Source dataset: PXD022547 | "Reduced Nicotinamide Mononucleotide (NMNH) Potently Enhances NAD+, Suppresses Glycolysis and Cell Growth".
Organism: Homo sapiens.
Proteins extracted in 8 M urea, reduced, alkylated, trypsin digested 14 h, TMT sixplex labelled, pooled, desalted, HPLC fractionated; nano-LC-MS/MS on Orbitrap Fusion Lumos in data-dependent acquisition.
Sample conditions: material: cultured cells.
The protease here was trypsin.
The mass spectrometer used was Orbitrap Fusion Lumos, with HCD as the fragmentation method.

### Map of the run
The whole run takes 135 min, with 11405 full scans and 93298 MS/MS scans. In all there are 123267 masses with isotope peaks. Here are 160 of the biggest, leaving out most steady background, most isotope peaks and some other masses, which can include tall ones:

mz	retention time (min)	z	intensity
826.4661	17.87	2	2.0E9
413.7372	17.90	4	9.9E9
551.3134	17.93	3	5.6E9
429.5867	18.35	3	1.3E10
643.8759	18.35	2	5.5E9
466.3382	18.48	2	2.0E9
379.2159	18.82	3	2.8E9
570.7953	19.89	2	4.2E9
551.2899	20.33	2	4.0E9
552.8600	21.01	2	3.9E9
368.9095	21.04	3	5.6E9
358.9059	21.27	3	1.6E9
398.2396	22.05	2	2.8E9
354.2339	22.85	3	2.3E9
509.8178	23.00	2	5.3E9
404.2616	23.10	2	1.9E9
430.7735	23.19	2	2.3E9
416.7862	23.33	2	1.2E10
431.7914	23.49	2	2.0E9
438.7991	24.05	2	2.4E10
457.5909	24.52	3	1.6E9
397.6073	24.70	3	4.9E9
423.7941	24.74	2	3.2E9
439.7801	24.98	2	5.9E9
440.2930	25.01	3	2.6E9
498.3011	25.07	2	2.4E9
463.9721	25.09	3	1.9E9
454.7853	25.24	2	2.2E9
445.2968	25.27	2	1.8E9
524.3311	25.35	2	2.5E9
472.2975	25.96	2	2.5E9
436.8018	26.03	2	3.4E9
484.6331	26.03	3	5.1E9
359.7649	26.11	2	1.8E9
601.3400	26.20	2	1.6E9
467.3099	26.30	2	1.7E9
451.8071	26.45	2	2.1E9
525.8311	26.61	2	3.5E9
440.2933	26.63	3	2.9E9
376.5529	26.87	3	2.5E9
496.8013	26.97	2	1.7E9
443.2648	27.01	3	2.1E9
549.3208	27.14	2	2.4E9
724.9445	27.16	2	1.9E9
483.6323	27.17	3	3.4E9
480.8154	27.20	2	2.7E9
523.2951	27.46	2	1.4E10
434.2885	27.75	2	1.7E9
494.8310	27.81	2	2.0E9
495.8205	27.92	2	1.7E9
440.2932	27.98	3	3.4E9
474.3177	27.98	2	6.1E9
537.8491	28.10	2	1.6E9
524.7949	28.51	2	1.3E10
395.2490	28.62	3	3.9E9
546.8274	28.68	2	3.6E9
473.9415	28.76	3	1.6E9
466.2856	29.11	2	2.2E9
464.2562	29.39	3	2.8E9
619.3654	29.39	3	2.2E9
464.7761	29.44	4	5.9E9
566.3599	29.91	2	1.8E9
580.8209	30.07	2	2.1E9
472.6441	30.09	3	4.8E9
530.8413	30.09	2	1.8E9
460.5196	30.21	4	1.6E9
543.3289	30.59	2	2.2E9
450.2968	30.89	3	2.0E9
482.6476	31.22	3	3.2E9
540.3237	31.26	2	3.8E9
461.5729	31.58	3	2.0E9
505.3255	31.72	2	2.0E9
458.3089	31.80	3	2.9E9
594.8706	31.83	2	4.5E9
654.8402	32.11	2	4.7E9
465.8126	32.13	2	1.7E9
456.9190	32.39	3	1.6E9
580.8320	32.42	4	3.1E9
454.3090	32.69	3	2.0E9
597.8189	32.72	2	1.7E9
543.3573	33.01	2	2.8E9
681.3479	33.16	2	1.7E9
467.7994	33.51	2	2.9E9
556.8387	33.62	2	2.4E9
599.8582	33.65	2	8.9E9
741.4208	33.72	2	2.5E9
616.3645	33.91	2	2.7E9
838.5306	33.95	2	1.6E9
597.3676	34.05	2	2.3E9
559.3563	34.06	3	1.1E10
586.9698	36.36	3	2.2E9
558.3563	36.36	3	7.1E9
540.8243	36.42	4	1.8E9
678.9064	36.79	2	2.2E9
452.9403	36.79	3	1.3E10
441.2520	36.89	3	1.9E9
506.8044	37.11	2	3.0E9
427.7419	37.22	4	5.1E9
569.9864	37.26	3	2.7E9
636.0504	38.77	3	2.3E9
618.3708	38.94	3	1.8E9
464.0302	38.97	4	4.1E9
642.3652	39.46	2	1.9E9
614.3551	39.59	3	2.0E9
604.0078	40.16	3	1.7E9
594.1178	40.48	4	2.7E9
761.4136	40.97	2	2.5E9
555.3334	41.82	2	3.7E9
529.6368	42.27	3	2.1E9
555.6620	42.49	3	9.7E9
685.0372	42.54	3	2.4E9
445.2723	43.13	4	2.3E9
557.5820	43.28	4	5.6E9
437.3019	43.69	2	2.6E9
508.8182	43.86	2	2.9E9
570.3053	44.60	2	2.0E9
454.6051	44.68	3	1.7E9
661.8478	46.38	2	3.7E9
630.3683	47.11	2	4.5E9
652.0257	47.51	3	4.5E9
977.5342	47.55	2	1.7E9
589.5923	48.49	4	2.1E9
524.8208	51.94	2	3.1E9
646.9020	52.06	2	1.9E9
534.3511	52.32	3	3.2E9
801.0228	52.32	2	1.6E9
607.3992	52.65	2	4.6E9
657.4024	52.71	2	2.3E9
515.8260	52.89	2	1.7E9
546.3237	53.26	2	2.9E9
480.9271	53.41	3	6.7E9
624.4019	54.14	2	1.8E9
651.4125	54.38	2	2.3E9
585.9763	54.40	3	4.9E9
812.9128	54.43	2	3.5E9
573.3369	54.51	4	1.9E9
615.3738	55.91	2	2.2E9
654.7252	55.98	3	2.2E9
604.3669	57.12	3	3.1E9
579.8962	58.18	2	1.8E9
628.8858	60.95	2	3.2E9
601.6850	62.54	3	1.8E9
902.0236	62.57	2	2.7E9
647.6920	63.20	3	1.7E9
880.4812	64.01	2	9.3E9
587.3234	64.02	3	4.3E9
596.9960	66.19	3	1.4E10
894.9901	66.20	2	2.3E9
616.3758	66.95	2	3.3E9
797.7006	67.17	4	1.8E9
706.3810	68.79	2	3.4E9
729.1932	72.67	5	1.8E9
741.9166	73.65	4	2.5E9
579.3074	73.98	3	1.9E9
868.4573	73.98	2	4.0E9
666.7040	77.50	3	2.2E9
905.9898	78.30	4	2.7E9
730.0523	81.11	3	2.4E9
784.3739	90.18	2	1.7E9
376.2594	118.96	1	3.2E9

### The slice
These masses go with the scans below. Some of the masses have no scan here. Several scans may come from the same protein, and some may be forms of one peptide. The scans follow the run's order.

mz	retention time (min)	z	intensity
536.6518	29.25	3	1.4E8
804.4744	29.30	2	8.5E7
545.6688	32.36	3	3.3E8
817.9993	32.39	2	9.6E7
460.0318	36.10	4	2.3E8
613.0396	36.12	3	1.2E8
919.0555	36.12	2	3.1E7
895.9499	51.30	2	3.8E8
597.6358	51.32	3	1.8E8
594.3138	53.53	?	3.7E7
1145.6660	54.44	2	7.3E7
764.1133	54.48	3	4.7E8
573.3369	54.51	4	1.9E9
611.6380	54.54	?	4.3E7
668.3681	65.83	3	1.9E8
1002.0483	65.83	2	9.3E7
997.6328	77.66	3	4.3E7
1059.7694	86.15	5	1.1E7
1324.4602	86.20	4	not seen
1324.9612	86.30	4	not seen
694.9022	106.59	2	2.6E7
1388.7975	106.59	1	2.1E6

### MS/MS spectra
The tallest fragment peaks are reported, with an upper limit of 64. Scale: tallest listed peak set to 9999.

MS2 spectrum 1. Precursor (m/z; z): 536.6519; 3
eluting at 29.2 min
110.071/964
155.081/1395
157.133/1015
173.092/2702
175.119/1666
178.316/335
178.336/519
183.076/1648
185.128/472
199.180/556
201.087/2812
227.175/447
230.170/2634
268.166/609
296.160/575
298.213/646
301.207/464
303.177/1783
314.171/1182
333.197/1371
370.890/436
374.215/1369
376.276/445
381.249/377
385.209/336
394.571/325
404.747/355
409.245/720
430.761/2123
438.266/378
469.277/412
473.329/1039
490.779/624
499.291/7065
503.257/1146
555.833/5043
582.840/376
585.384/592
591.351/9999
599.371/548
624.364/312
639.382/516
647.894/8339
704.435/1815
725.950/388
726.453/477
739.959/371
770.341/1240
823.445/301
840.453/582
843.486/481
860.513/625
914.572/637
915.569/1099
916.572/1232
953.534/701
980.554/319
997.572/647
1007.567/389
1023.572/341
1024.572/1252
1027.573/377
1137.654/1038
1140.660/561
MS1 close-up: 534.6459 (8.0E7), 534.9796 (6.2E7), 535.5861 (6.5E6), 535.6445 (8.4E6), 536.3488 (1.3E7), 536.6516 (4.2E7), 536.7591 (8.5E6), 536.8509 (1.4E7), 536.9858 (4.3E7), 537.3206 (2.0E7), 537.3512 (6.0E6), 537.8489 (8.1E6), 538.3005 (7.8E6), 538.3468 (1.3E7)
Assignment: EAILAIHK(+229.16)EAQR [confident]
Protein: Alpha-actinin-4 (ACTN4, O43707)
Peak identities: 110.07 -> Imm-H, 157.13 -> AI-CO internal, 173.09 -> a2, 175.12 -> y1, 183.08 -> b2-H2O, 185.13 -> AI internal, 199.18 -> IL-CO internal, 201.09 -> b2, 227.18 -> IL internal, 230.17 -> cleaved tag, 296.16 -> b3-H2O, 298.21 -> AIL internal, 303.18 -> y2, 314.17 -> b3, 374.22 -> y3, 409.25 -> b4-H2O, 430.76 -> y5++, 490.78 -> y6-NH3++, 499.29 -> y6++, 503.26 -> y4, 555.83 -> y7++, 582.84 -> y8-NH3++, 591.35 -> y8++, 624.36 -> HK(+229.16)E internal, 639.38 -> y9-NH3++, 647.89 -> y9++, 704.44 -> y10++, 739.96 -> y11++, 843.49 -> y5-NH3, 860.51 -> y5, 980.55 -> y6-NH3, 997.57 -> y6

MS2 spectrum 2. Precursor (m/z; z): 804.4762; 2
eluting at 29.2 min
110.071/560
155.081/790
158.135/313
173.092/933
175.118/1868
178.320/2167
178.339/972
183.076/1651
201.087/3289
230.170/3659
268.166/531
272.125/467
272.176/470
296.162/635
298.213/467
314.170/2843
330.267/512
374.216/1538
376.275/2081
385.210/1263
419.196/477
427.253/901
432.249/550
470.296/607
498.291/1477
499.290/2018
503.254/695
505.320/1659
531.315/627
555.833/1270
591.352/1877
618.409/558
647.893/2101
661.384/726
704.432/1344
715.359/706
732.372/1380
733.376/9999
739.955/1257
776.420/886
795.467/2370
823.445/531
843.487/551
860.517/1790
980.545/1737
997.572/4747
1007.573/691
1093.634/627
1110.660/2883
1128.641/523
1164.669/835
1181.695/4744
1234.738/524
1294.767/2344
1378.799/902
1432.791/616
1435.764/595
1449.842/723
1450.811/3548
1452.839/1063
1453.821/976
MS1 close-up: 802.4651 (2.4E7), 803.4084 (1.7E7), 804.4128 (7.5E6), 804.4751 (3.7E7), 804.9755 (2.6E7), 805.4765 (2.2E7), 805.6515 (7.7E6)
The same neutral mass as scan 1, at another charge and at about the same time. Recurring here: that scan's y5, y6, y6++, y7++, y8++, y9++, y10++ and y11++.
Assignment: EAILAIHK(+229.16)EAQR [confident]
Protein: Alpha-actinin-4 (ACTN4, O43707)
Peak identities: 110.07 -> Imm-H, 173.09 -> a2, 175.12 -> y1, 183.08 -> b2-H2O, 201.09 -> b2, 230.17 -> cleaved tag, 296.16 -> b3-H2O, 298.21 -> AIL internal, 314.17 -> b3, 374.22 -> y3, 427.25 -> b4, 470.30 -> a5, 498.29 -> b5, 499.29 -> y6++, 503.25 -> y4, 555.83 -> y7++, 591.35 -> y8++, 647.89 -> y9++, 704.43 -> y10++, 739.96 -> y11++, 795.47 -> prec-H2O++, 843.49 -> y5-NH3, 860.52 -> y5, 980.55 -> y6-NH3, 997.57 -> y6, 1093.63 -> y7-NH3, 1110.66 -> y7, 1164.67 -> y8-NH3, 1181.70 -> y8, 1234.74 -> b9, 1294.77 -> y9

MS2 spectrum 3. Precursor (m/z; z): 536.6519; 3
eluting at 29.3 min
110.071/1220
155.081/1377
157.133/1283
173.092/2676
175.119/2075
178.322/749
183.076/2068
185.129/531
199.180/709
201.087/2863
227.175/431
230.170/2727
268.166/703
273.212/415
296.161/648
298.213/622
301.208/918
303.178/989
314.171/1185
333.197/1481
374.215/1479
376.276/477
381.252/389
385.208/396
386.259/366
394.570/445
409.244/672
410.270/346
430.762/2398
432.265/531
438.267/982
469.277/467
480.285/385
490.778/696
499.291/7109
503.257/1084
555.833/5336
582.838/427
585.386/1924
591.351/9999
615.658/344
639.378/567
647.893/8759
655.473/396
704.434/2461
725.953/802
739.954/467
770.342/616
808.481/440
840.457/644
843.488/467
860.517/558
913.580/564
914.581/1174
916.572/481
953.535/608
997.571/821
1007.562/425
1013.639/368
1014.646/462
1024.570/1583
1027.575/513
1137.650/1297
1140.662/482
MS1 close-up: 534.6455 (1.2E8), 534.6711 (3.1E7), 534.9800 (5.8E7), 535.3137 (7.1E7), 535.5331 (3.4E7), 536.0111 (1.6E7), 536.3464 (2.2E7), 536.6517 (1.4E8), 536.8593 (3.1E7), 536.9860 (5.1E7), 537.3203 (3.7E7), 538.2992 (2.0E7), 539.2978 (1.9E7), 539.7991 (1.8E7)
The same precursor as scan 1 and at about the same time. The peaks in common include scan 1's y5++, y6, y6++, y7++, y8++, y9++, y10++ and y11++.
Assignment: EAILAIHK(+229.16)EAQR [confident]
Protein: Alpha-actinin-4 (ACTN4, O43707)
Peak identities: 110.07 -> Imm-H, 157.13 -> AI-CO internal, 173.09 -> a2, 175.12 -> y1, 183.08 -> b2-H2O, 185.13 -> AI internal, 199.18 -> IL-CO internal, 201.09 -> b2, 227.18 -> IL internal, 230.17 -> cleaved tag, 296.16 -> b3-H2O, 298.21 -> AIL internal, 303.18 -> y2, 314.17 -> b3, 374.22 -> y3, 409.24 -> b4-H2O, 430.76 -> y5++, 432.27 -> y9+++, 480.29 -> b5-H2O, 490.78 -> y6-NH3++, 499.29 -> y6++, 503.26 -> y4, 555.83 -> y7++, 582.84 -> y8-NH3++, 591.35 -> y8++, 639.38 -> y9-NH3++, 647.89 -> y9++, 704.43 -> y10++, 739.95 -> y11++, 843.49 -> y5-NH3, 860.52 -> y5, 997.57 -> y6

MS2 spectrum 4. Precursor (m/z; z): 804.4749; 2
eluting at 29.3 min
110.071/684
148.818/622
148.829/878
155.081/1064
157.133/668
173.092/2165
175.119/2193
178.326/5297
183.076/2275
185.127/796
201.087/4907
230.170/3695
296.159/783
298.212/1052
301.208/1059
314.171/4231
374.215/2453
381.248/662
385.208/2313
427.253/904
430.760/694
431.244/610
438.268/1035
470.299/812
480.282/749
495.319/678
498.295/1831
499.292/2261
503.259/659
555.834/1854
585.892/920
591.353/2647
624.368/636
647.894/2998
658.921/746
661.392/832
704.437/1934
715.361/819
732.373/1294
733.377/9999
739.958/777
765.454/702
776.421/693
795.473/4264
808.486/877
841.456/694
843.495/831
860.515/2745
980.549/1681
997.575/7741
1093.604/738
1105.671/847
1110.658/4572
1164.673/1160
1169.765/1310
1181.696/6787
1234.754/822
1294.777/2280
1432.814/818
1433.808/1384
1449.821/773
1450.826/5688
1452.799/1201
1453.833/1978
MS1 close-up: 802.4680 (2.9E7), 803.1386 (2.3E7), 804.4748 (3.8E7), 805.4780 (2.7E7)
The same neutral mass as scan 1, in a different charge state and at about the same time. Shared peaks include scan 1's y5, y6, y6++, y7++, y8++, y9++, y10++ and y11++.
Assignment: EAILAIHK(+229.16)EAQR [confident]
Protein: Alpha-actinin-4 (ACTN4, O43707)
Peak identities: 110.07 -> Imm-H, 157.13 -> AI-CO internal, 173.09 -> a2, 175.12 -> y1, 183.08 -> b2-H2O, 185.13 -> AI internal, 201.09 -> b2, 230.17 -> cleaved tag, 296.16 -> b3-H2O, 298.21 -> AIL internal, 314.17 -> b3, 374.22 -> y3, 427.25 -> b4, 470.30 -> a5, 480.28 -> b5-H2O, 498.30 -> b5, 499.29 -> y6++, 503.26 -> y4, 555.83 -> y7++, 591.35 -> y8++, 624.37 -> HK(+229.16)E internal, 647.89 -> y9++, 704.44 -> y10++, 739.96 -> y11++, 795.47 -> prec-H2O++, 843.50 -> y5-NH3, 860.52 -> y5, 980.55 -> y6-NH3, 997.58 -> y6, 1110.66 -> y7, 1164.67 -> y8-NH3, 1181.70 -> y8, 1294.78 -> y9

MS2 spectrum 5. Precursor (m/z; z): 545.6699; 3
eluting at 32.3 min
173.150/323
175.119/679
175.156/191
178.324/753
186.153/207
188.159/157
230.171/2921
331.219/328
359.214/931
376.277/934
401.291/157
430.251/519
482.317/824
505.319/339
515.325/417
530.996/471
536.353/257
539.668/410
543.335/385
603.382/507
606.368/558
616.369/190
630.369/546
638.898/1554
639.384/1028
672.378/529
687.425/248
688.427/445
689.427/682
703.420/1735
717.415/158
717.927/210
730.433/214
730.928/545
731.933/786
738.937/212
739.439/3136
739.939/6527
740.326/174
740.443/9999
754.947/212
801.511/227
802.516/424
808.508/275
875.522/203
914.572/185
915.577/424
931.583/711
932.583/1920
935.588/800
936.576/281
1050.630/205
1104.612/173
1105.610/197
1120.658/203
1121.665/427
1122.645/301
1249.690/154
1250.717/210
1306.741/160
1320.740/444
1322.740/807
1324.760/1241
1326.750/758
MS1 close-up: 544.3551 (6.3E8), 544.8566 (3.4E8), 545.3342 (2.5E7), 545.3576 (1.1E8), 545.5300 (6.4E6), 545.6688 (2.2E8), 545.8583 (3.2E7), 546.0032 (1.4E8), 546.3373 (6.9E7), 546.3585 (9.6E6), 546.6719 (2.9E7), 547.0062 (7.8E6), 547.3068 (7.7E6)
Assignment: (+229.16)-EALEK(+229.16)TEK(+229.16) [confident]
Protein: Alpha-actinin-4 (ACTN4, O43707)
Peak identities: 230.17 -> cleaved tag, 331.22 -> a1, 359.21 -> b1, 376.28 -> y1, 430.25 -> b2, 482.32 -> y4++, 505.32 -> y2, 515.33 -> b5++, 539.67 -> prec-H2O+++, 543.34 -> b3, 603.38 -> y6++, 606.37 -> y3, 630.37 -> b7++, 638.90 -> y7++, 672.38 -> b4

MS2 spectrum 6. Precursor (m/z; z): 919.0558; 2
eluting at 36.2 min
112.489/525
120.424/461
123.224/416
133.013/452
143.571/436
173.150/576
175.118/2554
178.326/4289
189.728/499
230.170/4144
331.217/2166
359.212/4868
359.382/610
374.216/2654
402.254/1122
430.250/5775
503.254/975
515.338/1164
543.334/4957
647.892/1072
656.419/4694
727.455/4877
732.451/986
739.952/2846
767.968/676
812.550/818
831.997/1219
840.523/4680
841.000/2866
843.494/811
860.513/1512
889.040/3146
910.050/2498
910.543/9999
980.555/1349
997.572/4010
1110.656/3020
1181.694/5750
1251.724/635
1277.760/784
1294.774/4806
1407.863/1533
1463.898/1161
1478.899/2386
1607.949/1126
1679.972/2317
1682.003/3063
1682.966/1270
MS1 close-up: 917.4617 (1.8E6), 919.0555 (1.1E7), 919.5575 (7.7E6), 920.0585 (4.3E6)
Relative to scan 2, this peptide measures about 229.16 Da heavier. Shared peaks include scan 2's y4, y5, y6, y7, y8, y9, y9++ and y11++. Shifted by that mass: scan 2's b2 to 430.25, b3 to 543.33, b4 to 656.42, b5 to 727.46, b9 to 1463.90.
Assignment: (+229.16)-EAILAIHK(+229.16)EAQR [confident]
Protein: Alpha-actinin-4 (ACTN4, O43707)
Peak identities: 175.12 -> y1, 230.17 -> cleaved tag, 331.22 -> a1, 359.21 -> b1, 374.22 -> y3, 402.25 -> a2, 430.25 -> b2, 503.25 -> y4, 515.34 -> a3, 543.33 -> b3, 647.89 -> y9++, 656.42 -> b4, 727.46 -> b5, 732.45 -> b9++, 739.95 -> y11++, 767.97 -> b10++, 832.00 -> b11++, 843.49 -> y5-NH3, 860.51 -> y5, 910.05 -> prec-H2O++, 910.54 -> prec-NH3++, 980.56 -> y6-NH3, 997.57 -> y6, 1110.66 -> y7, 1181.69 -> y8, 1277.76 -> y9-NH3, 1294.77 -> y9, 1407.86 -> y10, 1463.90 -> b9, 1478.90 -> y11

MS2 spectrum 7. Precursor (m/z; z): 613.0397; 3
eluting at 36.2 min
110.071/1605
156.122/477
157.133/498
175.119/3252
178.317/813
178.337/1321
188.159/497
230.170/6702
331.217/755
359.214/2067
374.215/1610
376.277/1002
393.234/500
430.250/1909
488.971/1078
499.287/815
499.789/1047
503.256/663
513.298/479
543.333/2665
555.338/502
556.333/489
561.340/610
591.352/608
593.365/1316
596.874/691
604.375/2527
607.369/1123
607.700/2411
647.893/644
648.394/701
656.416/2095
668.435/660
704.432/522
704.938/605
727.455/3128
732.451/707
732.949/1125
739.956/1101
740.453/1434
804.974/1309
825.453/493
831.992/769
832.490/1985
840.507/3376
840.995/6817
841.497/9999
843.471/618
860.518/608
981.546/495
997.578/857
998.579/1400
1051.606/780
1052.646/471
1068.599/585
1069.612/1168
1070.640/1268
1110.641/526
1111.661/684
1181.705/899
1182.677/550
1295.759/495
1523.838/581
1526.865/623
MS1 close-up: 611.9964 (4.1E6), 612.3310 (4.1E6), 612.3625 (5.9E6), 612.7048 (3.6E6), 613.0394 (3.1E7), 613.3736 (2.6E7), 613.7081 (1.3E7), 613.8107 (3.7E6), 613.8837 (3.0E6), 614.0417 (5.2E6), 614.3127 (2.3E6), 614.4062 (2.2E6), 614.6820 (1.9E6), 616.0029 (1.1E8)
The same neutral mass as scan 6, in a different charge state and at about the same time. Recurring here: scan 6's y3, y4, y5, y6, y7, y8, y9++ and y11++.
Assignment: (+229.16)-EAILAIHK(+229.16)EAQR [confident]
Protein: Alpha-actinin-4 (ACTN4, O43707)
Peak identities: 110.07 -> Imm-H, 175.12 -> y1, 230.17 -> cleaved tag, 331.22 -> a1, 359.21 -> b1, 374.22 -> y3, 430.25 -> b2, 499.29 -> y6++, 503.26 -> y4, 543.33 -> b3, 591.35 -> y8++, 607.37 -> prec-NH3+++, 607.70 -> prec-NH3+++ M+1, 647.89 -> y9++, 648.39 -> y9++ M+1, 656.42 -> b4, 704.43 -> y10++, 704.94 -> y10++ M+1, 727.46 -> b5, 732.45 -> b9++, 732.95 -> b9++ M+1, 739.96 -> y11++, 740.45 -> y11++ M+1, 831.99 -> b11++, 860.52 -> y5, 997.58 -> y6, 1110.64 -> y7, 1181.71 -> y8

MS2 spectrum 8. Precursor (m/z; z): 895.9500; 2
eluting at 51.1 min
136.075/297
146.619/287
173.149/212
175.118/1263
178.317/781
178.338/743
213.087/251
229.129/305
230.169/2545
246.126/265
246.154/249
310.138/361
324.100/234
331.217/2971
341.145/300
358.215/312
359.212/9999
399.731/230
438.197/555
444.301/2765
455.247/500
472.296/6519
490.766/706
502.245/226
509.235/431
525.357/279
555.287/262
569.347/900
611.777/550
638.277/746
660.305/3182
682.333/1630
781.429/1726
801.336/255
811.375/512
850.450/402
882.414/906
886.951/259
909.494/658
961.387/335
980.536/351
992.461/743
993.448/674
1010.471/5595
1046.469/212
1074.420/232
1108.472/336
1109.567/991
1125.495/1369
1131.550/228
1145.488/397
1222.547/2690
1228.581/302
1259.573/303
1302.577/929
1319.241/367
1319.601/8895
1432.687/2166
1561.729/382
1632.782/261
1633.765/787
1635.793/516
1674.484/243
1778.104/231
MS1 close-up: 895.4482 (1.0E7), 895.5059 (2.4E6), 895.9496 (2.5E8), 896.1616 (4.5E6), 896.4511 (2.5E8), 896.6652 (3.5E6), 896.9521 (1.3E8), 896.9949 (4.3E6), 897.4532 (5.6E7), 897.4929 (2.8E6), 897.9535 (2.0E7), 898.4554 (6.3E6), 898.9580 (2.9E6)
Assignment: (+229.16)-ELPPDQAEYC(+57.02)IAR [confident]
Protein: Alpha-actinin-4 (ACTN4, O43707) (or a close relative)
Peak identities: 136.08 -> Imm-Y, 175.12 -> y1, 213.09 -> PD internal, 229.13 -> y2-NH3, 230.17 -> cleaved tag, 246.15 -> y2, 310.14 -> PPD internal, 324.10 -> YC(+57.02) internal, 331.22 -> a1, 341.15 -> PDQ internal, 359.21 -> b1, 438.20 -> PPDQ internal, 444.30 -> a2, 472.30 -> b2, 502.25 -> y4-NH3, 509.24 -> PPDQA internal, 569.35 -> b3, 611.78 -> y10++, 638.28 -> PPDQAE internal, 660.31 -> y11++, 682.33 -> y5, 781.43 -> b5, 811.38 -> y6, 882.41 -> y7, 886.95 -> prec-H2O++, 909.49 -> b6, 980.54 -> b7, 992.46 -> y8-H2O, 993.45 -> y8-NH3, 1010.47 -> y8, 1108.47 -> y9-NH3, 1109.57 -> b8, 1125.50 -> y9, 1222.55 -> y10, 1302.58 -> y11-NH3, 1319.60 -> y11

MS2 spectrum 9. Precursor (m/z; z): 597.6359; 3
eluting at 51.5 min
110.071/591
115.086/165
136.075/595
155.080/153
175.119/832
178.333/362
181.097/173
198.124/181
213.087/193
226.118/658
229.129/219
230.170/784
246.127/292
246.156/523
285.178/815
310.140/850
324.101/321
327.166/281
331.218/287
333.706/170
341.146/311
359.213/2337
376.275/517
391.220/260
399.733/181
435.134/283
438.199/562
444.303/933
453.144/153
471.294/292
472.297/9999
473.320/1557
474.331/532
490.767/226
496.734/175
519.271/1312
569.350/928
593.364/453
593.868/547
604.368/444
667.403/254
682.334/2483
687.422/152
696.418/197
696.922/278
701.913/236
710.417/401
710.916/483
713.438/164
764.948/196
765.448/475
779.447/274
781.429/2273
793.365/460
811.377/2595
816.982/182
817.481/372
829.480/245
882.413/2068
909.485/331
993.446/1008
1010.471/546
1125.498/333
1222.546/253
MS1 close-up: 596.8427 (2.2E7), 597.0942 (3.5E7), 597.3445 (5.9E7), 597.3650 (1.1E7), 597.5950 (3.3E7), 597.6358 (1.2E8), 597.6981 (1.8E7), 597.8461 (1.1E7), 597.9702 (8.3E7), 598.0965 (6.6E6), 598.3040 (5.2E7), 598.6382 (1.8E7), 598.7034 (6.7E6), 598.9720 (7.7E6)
The same neutral mass as scan 8, at another charge and at about the same time. Recurring here: that scan's y1, y2, y5, y6, y7, y8, y9 and y10.
Assignment: (+229.16)-ELPPDQAEYC(+57.02)IAR [confident]
Protein: Alpha-actinin-4 (ACTN4, O43707) (or a close relative)
Peak identities: 136.08 -> Imm-Y, 175.12 -> y1, 213.09 -> PD internal, 229.13 -> y2-NH3, 230.17 -> cleaved tag, 246.16 -> y2, 310.14 -> PPD internal, 324.10 -> YC(+57.02) internal, 331.22 -> a1, 341.15 -> PDQ internal, 359.21 -> b1, 435.13 -> EYC(+57.02)-H2O internal, 438.20 -> PPDQ internal, 444.30 -> a2, 453.14 -> EYC(+57.02) internal, 472.30 -> b2, 496.73 -> y8-H2O++, 519.27 -> y4, 569.35 -> b3, 682.33 -> y5, 781.43 -> b5, 793.37 -> y6-H2O, 811.38 -> y6, 882.41 -> y7, 909.49 -> b6, 993.45 -> y8-NH3, 1010.47 -> y8, 1125.50 -> y9, 1222.55 -> y10

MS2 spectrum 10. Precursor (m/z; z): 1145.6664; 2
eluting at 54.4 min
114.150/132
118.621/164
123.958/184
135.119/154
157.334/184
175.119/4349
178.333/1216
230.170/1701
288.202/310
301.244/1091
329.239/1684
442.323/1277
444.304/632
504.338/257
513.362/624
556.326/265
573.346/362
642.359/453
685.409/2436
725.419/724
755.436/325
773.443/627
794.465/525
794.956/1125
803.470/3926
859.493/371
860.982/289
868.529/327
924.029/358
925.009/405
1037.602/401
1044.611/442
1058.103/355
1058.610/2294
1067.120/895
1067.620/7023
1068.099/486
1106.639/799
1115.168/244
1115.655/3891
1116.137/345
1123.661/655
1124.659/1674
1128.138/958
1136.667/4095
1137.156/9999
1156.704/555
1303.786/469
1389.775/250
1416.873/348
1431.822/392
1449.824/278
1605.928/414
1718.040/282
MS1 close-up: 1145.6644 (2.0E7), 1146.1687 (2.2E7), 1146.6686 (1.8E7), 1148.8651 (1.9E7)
Assignment: (+229.16)-VLAGDK(+229.16)NFITAEELRR [confident]
Protein: Alpha-actinin-4 (ACTN4, O43707)
Peak identities: 175.12 -> y1, 230.17 -> cleaved tag, 301.24 -> a1, 329.24 -> b1, 442.32 -> b2, 444.30 -> y3, 513.36 -> b3, 556.33 -> y4-NH3, 573.35 -> y4, 685.41 -> b5, 794.47 -> y11-H2O++, 794.96 -> y11-NH3++, 803.47 -> y11++, 859.49 -> b12++, 860.98 -> y12++, 924.03 -> b13++, 925.01 -> y14++, 1058.61 -> b15++, 1136.67 -> prec-H2O++, 1137.16 -> prec-NH3++, 1156.70 -> b7, 1303.79 -> b8, 1416.87 -> b9, 1605.93 -> y11

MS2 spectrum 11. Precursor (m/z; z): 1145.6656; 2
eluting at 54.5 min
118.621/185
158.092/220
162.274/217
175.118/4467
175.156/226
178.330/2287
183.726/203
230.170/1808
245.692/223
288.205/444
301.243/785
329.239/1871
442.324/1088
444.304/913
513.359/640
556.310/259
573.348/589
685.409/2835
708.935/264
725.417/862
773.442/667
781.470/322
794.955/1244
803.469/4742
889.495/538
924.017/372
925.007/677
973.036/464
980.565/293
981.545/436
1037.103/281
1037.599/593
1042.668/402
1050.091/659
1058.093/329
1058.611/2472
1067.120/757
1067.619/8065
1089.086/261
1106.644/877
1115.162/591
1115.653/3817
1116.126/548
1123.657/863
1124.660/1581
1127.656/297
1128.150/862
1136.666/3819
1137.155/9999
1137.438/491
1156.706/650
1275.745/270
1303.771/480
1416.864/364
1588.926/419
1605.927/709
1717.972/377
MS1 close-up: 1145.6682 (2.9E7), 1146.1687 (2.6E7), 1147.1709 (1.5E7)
The same precursor as scan 10 and at about the same time. The peaks in common include scan 10's b13++, b15++, y1, y3, y4, y11, y11++ and y14++.
Assignment: (+229.16)-VLAGDK(+229.16)NFITAEELRR [confident]
Protein: Alpha-actinin-4 (ACTN4, O43707)
Peak identities: 158.09 -> y1-NH3, 175.12 -> y1, 230.17 -> cleaved tag, 301.24 -> a1, 329.24 -> b1, 442.32 -> b2, 444.30 -> y3, 513.36 -> b3, 573.35 -> y4, 685.41 -> b5, 708.94 -> b9++, 794.96 -> y11-NH3++, 803.47 -> y11++, 889.50 -> y13++, 924.02 -> b13++, 925.01 -> y14++, 973.04 -> y15-NH3++, 980.57 -> b14++, 981.55 -> y15++, 1042.67 -> b6, 1050.09 -> b15-NH3++, 1058.61 -> b15++, 1136.67 -> prec-H2O++, 1137.16 -> prec-NH3++, 1156.71 -> b7, 1303.77 -> b8, 1416.86 -> b9, 1588.93 -> b11, 1605.93 -> y11, 1717.97 -> b12

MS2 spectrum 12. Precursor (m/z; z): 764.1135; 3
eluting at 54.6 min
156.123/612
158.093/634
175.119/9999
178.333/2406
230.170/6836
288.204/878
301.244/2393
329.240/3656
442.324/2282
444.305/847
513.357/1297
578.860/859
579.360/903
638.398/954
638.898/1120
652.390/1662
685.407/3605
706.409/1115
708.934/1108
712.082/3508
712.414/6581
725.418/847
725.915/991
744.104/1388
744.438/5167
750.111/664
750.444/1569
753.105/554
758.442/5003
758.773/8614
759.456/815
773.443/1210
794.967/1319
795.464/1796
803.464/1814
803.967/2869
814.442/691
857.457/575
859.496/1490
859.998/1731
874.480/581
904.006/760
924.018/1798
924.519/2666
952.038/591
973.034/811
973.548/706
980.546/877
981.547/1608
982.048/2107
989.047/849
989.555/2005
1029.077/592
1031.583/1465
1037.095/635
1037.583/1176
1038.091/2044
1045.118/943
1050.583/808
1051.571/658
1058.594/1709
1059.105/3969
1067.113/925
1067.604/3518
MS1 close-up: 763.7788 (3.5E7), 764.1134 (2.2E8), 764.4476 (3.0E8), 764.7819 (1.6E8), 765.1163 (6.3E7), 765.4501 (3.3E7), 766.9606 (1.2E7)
Same neutral mass as scan 10, at another charge and at about the same time. Shared peaks include that scan's b3, b5, b12++, b13++, b15++, y1, y3 and y11++.
Assignment: (+229.16)-VLAGDK(+229.16)NFITAEELRR [confident]
Protein: Alpha-actinin-4 (ACTN4, O43707)
Peak identities: 158.09 -> y1-NH3, 175.12 -> y1, 230.17 -> cleaved tag, 301.24 -> a1, 329.24 -> b1, 442.32 -> b2, 444.31 -> y3, 513.36 -> b3, 578.86 -> b7++, 579.36 -> b7++ M+1, 652.39 -> b8++, 685.41 -> b5, 708.93 -> b9++, 750.44 -> b10-H2O++, 758.44 -> prec-NH3+++, 758.77 -> prec-NH3+++ M+1, 759.46 -> b10++, 794.97 -> b11++, 795.46 -> b11++ M+1, 803.46 -> y11++, 803.97 -> y11++ M+1, 857.46 -> y7-NH3, 859.50 -> b12++, 860.00 -> b12++ M+1, 874.48 -> y7, 924.02 -> b13++, 924.52 -> b13++ M+1, 973.03 -> y15-NH3++, 980.55 -> b14++, 981.55 -> y15++, 982.05 -> y15++ M+1, 1058.59 -> b15++

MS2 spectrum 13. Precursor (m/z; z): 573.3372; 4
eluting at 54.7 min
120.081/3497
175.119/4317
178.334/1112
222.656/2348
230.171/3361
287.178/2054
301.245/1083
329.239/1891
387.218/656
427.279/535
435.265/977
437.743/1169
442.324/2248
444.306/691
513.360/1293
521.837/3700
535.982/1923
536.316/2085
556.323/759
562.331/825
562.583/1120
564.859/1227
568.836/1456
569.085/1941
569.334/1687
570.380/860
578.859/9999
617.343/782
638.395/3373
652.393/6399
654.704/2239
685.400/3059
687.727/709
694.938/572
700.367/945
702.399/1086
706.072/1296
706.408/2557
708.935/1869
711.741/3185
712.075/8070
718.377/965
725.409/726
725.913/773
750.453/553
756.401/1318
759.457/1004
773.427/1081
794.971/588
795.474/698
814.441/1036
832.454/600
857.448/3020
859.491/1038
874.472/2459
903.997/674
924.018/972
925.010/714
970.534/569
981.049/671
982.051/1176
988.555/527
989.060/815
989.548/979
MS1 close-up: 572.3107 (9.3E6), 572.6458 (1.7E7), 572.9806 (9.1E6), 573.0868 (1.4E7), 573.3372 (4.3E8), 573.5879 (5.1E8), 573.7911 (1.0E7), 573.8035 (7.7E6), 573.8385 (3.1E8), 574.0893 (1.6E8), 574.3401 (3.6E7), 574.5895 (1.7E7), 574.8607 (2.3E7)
The same neutral mass as scan 12, in a different charge state and at about the same time. The peaks in common include scan 12's b9++, b10++, b11++, b12++, b13++, y1, y3 and y7.
Assignment: (+229.16)-VLAGDK(+229.16)NFITAEELRR [confident]
Protein: Alpha-actinin-4 (ACTN4, O43707)
Peak identities: 120.08 -> Imm-F, 175.12 -> y1, 222.66 -> y3++, 230.17 -> cleaved tag, 287.18 -> y4++, 301.25 -> a1, 329.24 -> b1, 387.22 -> y6++, 427.28 -> y3-NH3, 437.74 -> y7++, 442.32 -> b2, 444.31 -> y3, 513.36 -> b3, 521.84 -> b6++, 535.98 -> y11+++, 536.32 -> y11+++ M+1, 556.32 -> y4-NH3, 568.84 -> prec-H2O++++, 569.09 -> prec-NH3++++, 569.33 -> prec-NH3++++ M+1, 570.38 -> b4, 578.86 -> b7++, 652.39 -> b8++, 654.70 -> y15+++, 685.40 -> b5, 702.40 -> y5, 706.07 -> b15+++, 706.41 -> b15+++ M+1, 708.94 -> b9++, 750.45 -> b10-H2O++, 756.40 -> y6-NH3, 759.46 -> b10++, 773.43 -> y6, 794.97 -> b11++, 795.47 -> b11++ M+1, 857.45 -> y7-NH3, 859.49 -> b12++, 874.47 -> y7, 924.02 -> b13++, 925.01 -> y14++, 970.53 -> y8-NH3

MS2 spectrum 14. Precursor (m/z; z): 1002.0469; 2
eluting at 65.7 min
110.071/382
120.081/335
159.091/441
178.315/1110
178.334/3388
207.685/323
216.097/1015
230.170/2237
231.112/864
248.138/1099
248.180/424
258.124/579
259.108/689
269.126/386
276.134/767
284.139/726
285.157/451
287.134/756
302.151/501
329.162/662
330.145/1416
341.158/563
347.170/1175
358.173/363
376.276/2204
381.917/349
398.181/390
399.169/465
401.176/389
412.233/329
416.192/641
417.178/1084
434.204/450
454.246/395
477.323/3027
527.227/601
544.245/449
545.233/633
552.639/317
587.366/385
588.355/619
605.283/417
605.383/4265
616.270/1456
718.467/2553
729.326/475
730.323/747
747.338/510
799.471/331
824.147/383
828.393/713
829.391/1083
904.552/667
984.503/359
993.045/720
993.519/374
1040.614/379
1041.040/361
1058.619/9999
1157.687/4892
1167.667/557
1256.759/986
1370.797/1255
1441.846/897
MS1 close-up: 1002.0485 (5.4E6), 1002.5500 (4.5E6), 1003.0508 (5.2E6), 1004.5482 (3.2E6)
Assignment: QFASQANVVGPWIQTK(+229.16) [confident]
Protein: Alpha-actinin-4 (ACTN4, O43707)
Peak identities: 120.08 -> Imm-F, 159.09 -> Imm-W, 216.10 -> SQ internal, 230.17 -> cleaved tag, 248.14 -> a2, 258.12 -> b2-H2O, 259.11 -> b2-NH3, 269.13 -> ASQ-H2O internal, 276.13 -> b2, 284.14 -> PW internal, 285.16 -> ANV internal, 287.13 -> ASQ internal, 329.16 -> b3-H2O, 330.15 -> b3-NH3, 341.16 -> GPW internal, 347.17 -> b3, 358.17 -> ASQA internal, 376.28 -> y1, 401.18 -> SQAN internal, 416.19 -> b4-H2O, 417.18 -> b4-NH3, 434.20 -> b4, 454.25 -> GPWI internal, 477.32 -> y2, 545.23 -> b5-NH3, 587.37 -> y3-H2O, 588.36 -> y3-NH3, 605.38 -> y3, 616.27 -> b6-NH3, 718.47 -> y4, 729.33 -> b7-H2O, 730.32 -> b7-NH3, 747.34 -> b7, 828.39 -> b8-H2O, 829.39 -> b8-NH3, 904.55 -> y5, 993.05 -> prec-H2O++, 1040.61 -> y7-H2O, 1058.62 -> y7, 1157.69 -> y8, 1256.76 -> y9, 1370.80 -> y10, 1441.85 -> y11

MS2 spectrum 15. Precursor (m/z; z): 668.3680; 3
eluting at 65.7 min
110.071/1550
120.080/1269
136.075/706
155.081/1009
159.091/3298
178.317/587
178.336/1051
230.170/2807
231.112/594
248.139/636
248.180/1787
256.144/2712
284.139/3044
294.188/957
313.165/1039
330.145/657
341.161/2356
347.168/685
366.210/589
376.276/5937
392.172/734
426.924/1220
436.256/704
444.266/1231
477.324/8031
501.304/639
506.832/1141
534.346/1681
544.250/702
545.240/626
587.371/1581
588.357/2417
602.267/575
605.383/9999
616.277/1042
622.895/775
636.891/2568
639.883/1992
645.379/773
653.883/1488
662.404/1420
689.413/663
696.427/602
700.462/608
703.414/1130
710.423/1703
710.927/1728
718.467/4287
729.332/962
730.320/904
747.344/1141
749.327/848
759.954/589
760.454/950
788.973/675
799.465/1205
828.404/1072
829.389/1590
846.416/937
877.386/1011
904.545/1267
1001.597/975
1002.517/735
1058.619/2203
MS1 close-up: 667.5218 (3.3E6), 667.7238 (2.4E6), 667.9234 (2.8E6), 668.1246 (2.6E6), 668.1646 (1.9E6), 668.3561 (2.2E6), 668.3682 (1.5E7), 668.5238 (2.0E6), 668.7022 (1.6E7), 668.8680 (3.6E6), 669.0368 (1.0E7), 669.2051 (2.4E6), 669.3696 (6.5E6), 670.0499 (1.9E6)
Same neutral mass as scan 14, in a different charge state and at about the same time. Shared peaks include that scan's b3, b7, y1, y2, y3, y4, y5 and y7.
Assignment: QFASQANVVGPWIQTK(+229.16) [confident]
Protein: Alpha-actinin-4 (ACTN4, O43707)
Peak identities: 120.08 -> Imm-F, 155.08 -> GP internal, 159.09 -> Imm-W, 230.17 -> cleaved tag, 248.14 -> a2, 256.14 -> PW-CO internal, 284.14 -> PW internal, 294.19 -> y3-H2O++, 330.15 -> b3-NH3, 341.16 -> GPW internal, 347.17 -> b3, 376.28 -> y1, 444.27 -> y5-NH3++, 477.32 -> y2, 501.30 -> y6++, 544.25 -> b5-H2O, 545.24 -> b5-NH3, 587.37 -> y3-H2O, 588.36 -> y3-NH3, 605.38 -> y3, 616.28 -> b6-NH3, 700.46 -> y4-H2O, 718.47 -> y4, 729.33 -> b7-H2O, 730.32 -> b7-NH3, 747.34 -> b7, 828.40 -> b8-H2O, 829.39 -> b8-NH3, 846.42 -> b8, 904.55 -> y5, 1001.60 -> y6, 1058.62 -> y7

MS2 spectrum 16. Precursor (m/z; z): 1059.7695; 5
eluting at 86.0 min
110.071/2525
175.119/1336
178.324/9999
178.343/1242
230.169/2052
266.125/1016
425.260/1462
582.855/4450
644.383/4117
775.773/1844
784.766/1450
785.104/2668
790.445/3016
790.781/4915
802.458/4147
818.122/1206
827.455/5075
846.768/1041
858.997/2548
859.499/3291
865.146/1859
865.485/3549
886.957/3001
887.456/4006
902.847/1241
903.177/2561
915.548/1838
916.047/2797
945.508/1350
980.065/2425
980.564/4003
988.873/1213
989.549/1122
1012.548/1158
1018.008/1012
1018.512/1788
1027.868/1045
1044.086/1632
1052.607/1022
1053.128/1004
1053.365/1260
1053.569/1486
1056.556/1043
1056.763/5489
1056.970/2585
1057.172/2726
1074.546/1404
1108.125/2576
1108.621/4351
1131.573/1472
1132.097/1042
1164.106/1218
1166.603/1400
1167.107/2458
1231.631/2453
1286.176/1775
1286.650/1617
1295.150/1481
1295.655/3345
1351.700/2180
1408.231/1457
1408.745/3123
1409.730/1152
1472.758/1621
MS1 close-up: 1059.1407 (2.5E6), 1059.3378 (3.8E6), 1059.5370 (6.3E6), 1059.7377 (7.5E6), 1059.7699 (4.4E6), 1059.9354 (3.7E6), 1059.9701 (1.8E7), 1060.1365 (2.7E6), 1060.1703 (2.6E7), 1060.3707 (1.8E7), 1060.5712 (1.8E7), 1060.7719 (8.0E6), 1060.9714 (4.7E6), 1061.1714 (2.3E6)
Assignment: (+229.16)-SIVDYK(+229.16)PNLDLLEQQHQLIQEALIFDNK(+229.16)HTNYTMEHIR [fairly confident]
Protein: Alpha-actinin-4 (ACTN4, O43707)
Peak identities: 110.07 -> Imm-H, 175.12 -> y1, 230.17 -> cleaved tag, 425.26 -> y3, 582.86 -> b6++, 644.38 -> b4, 784.77 -> b16+++, 785.10 -> b16+++ M+1, 802.46 -> b10++, 827.46 -> b17+++, 859.00 -> b11++, 859.50 -> b11++ M+1, 865.15 -> b18+++, 865.49 -> b18+++ M+1, 886.96 -> y12++, 887.46 -> y12++ M+1, 902.85 -> b19+++, 903.18 -> b19+++ M+1, 915.55 -> b12++, 916.05 -> b12++ M+1, 980.07 -> b13++, 980.56 -> b13++ M+1, 1018.01 -> y14++, 1018.51 -> y14++ M+1, 1044.09 -> b14++, 1074.55 -> y15++, 1108.13 -> b15++, 1108.62 -> b15++ M+1, 1166.60 -> y17++, 1167.11 -> y17++ M+1, 1286.65 -> y19-NH3++, 1295.15 -> y19++, 1295.66 -> y19++ M+1, 1351.70 -> y20++, 1408.23 -> y21++

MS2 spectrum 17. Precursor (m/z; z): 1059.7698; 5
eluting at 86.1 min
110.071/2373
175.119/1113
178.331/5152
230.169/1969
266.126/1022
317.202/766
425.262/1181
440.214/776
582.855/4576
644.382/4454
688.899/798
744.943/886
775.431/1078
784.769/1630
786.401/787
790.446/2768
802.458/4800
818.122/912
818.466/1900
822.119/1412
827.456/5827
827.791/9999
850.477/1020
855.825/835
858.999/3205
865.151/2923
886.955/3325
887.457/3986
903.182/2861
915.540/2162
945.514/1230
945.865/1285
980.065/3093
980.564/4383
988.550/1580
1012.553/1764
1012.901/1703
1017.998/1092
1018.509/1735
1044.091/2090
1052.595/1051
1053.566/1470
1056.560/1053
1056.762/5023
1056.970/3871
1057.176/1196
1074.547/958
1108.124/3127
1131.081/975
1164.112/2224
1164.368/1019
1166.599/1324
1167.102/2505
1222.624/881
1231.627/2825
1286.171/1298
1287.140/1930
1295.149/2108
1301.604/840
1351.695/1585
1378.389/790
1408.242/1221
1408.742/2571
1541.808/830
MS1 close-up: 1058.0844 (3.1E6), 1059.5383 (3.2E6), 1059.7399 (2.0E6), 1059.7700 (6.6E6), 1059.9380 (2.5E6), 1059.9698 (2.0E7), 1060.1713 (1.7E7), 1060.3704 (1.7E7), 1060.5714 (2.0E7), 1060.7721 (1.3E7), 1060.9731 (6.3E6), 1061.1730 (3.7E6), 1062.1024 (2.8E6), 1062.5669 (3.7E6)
Same precursor as scan 16 and at about the same time. Shared peaks include that scan's y3, y12++, y14++, y15++, y17++, y19++, y20++ and y21++.
Assignment: (+229.16)-SIVDYK(+229.16)PNLDLLEQQHQLIQEALIFDNK(+229.16)HTNYTMEHIR [confident]
Protein: Alpha-actinin-4 (ACTN4, O43707)
Peak identities: 110.07 -> Imm-H, 175.12 -> y1, 230.17 -> cleaved tag, 266.13 -> QH internal, 317.20 -> b1, 425.26 -> y3, 440.21 -> PNLD internal, 582.86 -> b6++, 644.38 -> b4, 744.94 -> b9++, 784.77 -> b16+++, 802.46 -> b10++, 827.46 -> b17+++, 827.79 -> b17+++ M+1, 859.00 -> b11++, 865.15 -> b18+++, 886.96 -> y12++, 887.46 -> y12++ M+1, 915.54 -> b12++, 980.07 -> b13++, 980.56 -> b13++ M+1, 988.55 -> b21+++, 1018.00 -> y14++, 1044.09 -> b14++, 1074.55 -> y15++, 1108.12 -> b15++, 1131.08 -> y16++, 1166.60 -> y17++, 1167.10 -> y17++ M+1, 1222.62 -> y18-NH3++, 1295.15 -> y19++, 1301.60 -> y10, 1351.70 -> y20++, 1408.24 -> y21++, 1408.74 -> y21++ M+1

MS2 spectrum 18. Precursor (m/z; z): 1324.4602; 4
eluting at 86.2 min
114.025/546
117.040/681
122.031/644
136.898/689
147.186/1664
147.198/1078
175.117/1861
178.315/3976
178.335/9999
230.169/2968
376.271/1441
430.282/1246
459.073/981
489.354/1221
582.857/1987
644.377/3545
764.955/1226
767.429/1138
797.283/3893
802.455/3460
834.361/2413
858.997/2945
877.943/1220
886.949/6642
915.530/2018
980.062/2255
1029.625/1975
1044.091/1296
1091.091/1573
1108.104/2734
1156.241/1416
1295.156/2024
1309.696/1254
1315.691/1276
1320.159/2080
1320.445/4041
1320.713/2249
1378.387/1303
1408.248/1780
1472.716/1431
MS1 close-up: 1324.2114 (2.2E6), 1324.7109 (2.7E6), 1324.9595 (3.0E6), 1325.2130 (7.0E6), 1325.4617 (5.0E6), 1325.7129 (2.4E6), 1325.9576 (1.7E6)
The same neutral mass as scan 16, at another charge and at about the same time. Shared peaks include scan 16's b12++, b13++, b14++, b15++, y1, y12++, y19++ and y21++.
Assignment: (+229.16)-SIVDYK(+229.16)PNLDLLEQQHQLIQEALIFDNK(+229.16)HTNYTMEHIR [fairly confident]
Protein: Alpha-actinin-4 (ACTN4, O43707)
Peak identities: 175.12 -> y1, 230.17 -> cleaved tag, 430.28 -> b2, 582.86 -> b6++, 644.38 -> b4, 802.46 -> b10++, 859.00 -> b11++, 877.94 -> y12-H2O++, 886.95 -> y12++, 915.53 -> b12++, 980.06 -> b13++, 1044.09 -> b14++, 1108.10 -> b15++, 1295.16 -> y19++, 1408.25 -> y21++

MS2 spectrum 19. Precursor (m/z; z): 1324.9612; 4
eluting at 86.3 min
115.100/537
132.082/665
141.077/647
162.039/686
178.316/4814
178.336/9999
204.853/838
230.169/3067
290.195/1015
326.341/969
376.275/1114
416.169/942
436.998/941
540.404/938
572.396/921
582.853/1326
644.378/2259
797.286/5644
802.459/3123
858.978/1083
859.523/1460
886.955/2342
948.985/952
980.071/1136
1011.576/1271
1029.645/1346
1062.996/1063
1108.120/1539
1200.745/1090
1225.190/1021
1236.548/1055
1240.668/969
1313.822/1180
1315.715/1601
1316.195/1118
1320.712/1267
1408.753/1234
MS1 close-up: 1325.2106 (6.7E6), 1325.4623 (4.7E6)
Assignment: (+229.16)-SIVDYK(+229.16)PNLDLLEQQHQLIQEALIFDNK(+229.16)HTNYTMEHIR isolated at M+2 [tentative]
Protein: Alpha-actinin-4 (ACTN4, O43707), if the peptide is right
Peak identities: 230.17 -> cleaved tag, 582.85 -> b6++, 644.38 -> b4, 802.46 -> b10++, 886.96 -> y12++, 980.07 -> b13++, 1108.12 -> b15++, 1240.67 -> b17++

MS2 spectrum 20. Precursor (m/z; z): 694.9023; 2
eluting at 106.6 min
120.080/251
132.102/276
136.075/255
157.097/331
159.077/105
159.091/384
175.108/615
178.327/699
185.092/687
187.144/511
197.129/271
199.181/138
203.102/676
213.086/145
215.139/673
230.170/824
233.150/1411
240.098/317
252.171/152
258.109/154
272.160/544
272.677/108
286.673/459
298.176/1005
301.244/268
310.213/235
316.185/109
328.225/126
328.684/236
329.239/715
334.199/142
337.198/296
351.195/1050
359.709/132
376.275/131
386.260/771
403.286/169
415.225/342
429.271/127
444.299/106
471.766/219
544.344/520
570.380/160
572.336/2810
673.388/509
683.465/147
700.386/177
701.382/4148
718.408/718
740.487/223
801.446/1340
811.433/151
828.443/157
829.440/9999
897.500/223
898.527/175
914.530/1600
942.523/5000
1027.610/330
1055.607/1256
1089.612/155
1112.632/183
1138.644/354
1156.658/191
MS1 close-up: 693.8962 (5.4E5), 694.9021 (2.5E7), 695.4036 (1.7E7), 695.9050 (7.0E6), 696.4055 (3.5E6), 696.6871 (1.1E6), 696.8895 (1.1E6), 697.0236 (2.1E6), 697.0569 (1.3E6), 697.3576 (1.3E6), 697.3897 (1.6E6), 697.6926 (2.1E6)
Assignment: (+229.16)-VGWEQLLTTI [confident]
Protein: Alpha-actinin-4 (ACTN4, O43707) (or a close relative)
Peak identities: 132.10 -> y1, 159.09 -> Imm-W, 175.11 -> TT-CO internal, 185.09 -> TT-H2O internal, 203.10 -> TT internal, 215.14 -> y2-H2O, 230.17 -> cleaved tag, 233.15 -> y2, 240.10 -> EQ-H2O internal, 258.11 -> EQ internal, 301.24 -> a1, 310.21 -> LLT-H2O internal, 316.19 -> y3-H2O, 328.23 -> LLT internal, 329.24 -> b1, 334.20 -> y3, 386.26 -> b2, 429.27 -> y4-H2O, 544.34 -> a3, 572.34 -> b3, 673.39 -> a4, 701.38 -> b4, 801.45 -> a5, 811.43 -> b5-H2O, 829.44 -> b5, 914.53 -> a6, 942.52 -> b6, 1027.61 -> a7, 1055.61 -> b7, 1138.64 -> b8-H2O, 1156.66 -> b8

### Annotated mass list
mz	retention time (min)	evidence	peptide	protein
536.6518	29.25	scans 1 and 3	EAILAIHK(+229.16)EAQR	ACTN4
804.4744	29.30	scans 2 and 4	EAILAIHK(+229.16)EAQR	ACTN4
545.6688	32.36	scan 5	(+229.16)-EALEK(+229.16)TEK(+229.16)	ACTN4
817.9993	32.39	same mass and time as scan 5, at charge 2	(+229.16)-EALEK(+229.16)TEK(+229.16)	ACTN4
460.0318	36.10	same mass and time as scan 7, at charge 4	(+229.16)-EAILAIHK(+229.16)EAQR	ACTN4
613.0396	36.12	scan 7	(+229.16)-EAILAIHK(+229.16)EAQR	ACTN4
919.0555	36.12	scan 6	(+229.16)-EAILAIHK(+229.16)EAQR	ACTN4
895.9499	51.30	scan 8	(+229.16)-ELPPDQAEYC(+57.02)IAR	ACTN4 (or a close relative)
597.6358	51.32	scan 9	(+229.16)-ELPPDQAEYC(+57.02)IAR	ACTN4 (or a close relative)
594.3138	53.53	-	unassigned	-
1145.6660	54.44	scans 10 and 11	(+229.16)-VLAGDK(+229.16)NFITAEELRR	ACTN4
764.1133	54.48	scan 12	(+229.16)-VLAGDK(+229.16)NFITAEELRR	ACTN4
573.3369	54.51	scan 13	(+229.16)-VLAGDK(+229.16)NFITAEELRR	ACTN4
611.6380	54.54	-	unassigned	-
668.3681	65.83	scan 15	QFASQANVVGPWIQTK(+229.16)	ACTN4
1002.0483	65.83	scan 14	QFASQANVVGPWIQTK(+229.16)	ACTN4
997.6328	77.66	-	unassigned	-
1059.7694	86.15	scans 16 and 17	(+229.16)-SIVDYK(+229.16)PNLDLLEQQHQLIQEALIFDNK(+229.16)HTNYTMEHIR	ACTN4
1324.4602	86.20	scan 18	(+229.16)-SIVDYK(+229.16)PNLDLLEQQHQLIQEALIFDNK(+229.16)HTNYTMEHIR	ACTN4
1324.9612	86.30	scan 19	(+229.16)-SIVDYK(+229.16)PNLDLLEQQHQLIQEALIFDNK(+229.16)HTNYTMEHIR isolated at M+2 (uncertain)	ACTN4, if the peptide is right
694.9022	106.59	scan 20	(+229.16)-VGWEQLLTTI	ACTN4 (or a close relative)
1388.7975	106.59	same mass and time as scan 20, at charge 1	(+229.16)-VGWEQLLTTI	ACTN4 (or a close relative)

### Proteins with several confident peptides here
- Scans 1, 2, 3, 4, 5, 6, 7, 8, 9, 10, 11, 12, 13, 14, 15, 16, 17, 18 and 20: 7 peptides of Alpha-actinin-4 (ACTN4, O43707). These scans cover residues 514-521, 585-596, 653-668, 696-743 and 854-882 of its 911 residues. 2 of the peptides could also come from a close relative. Scan 19 may belong here too.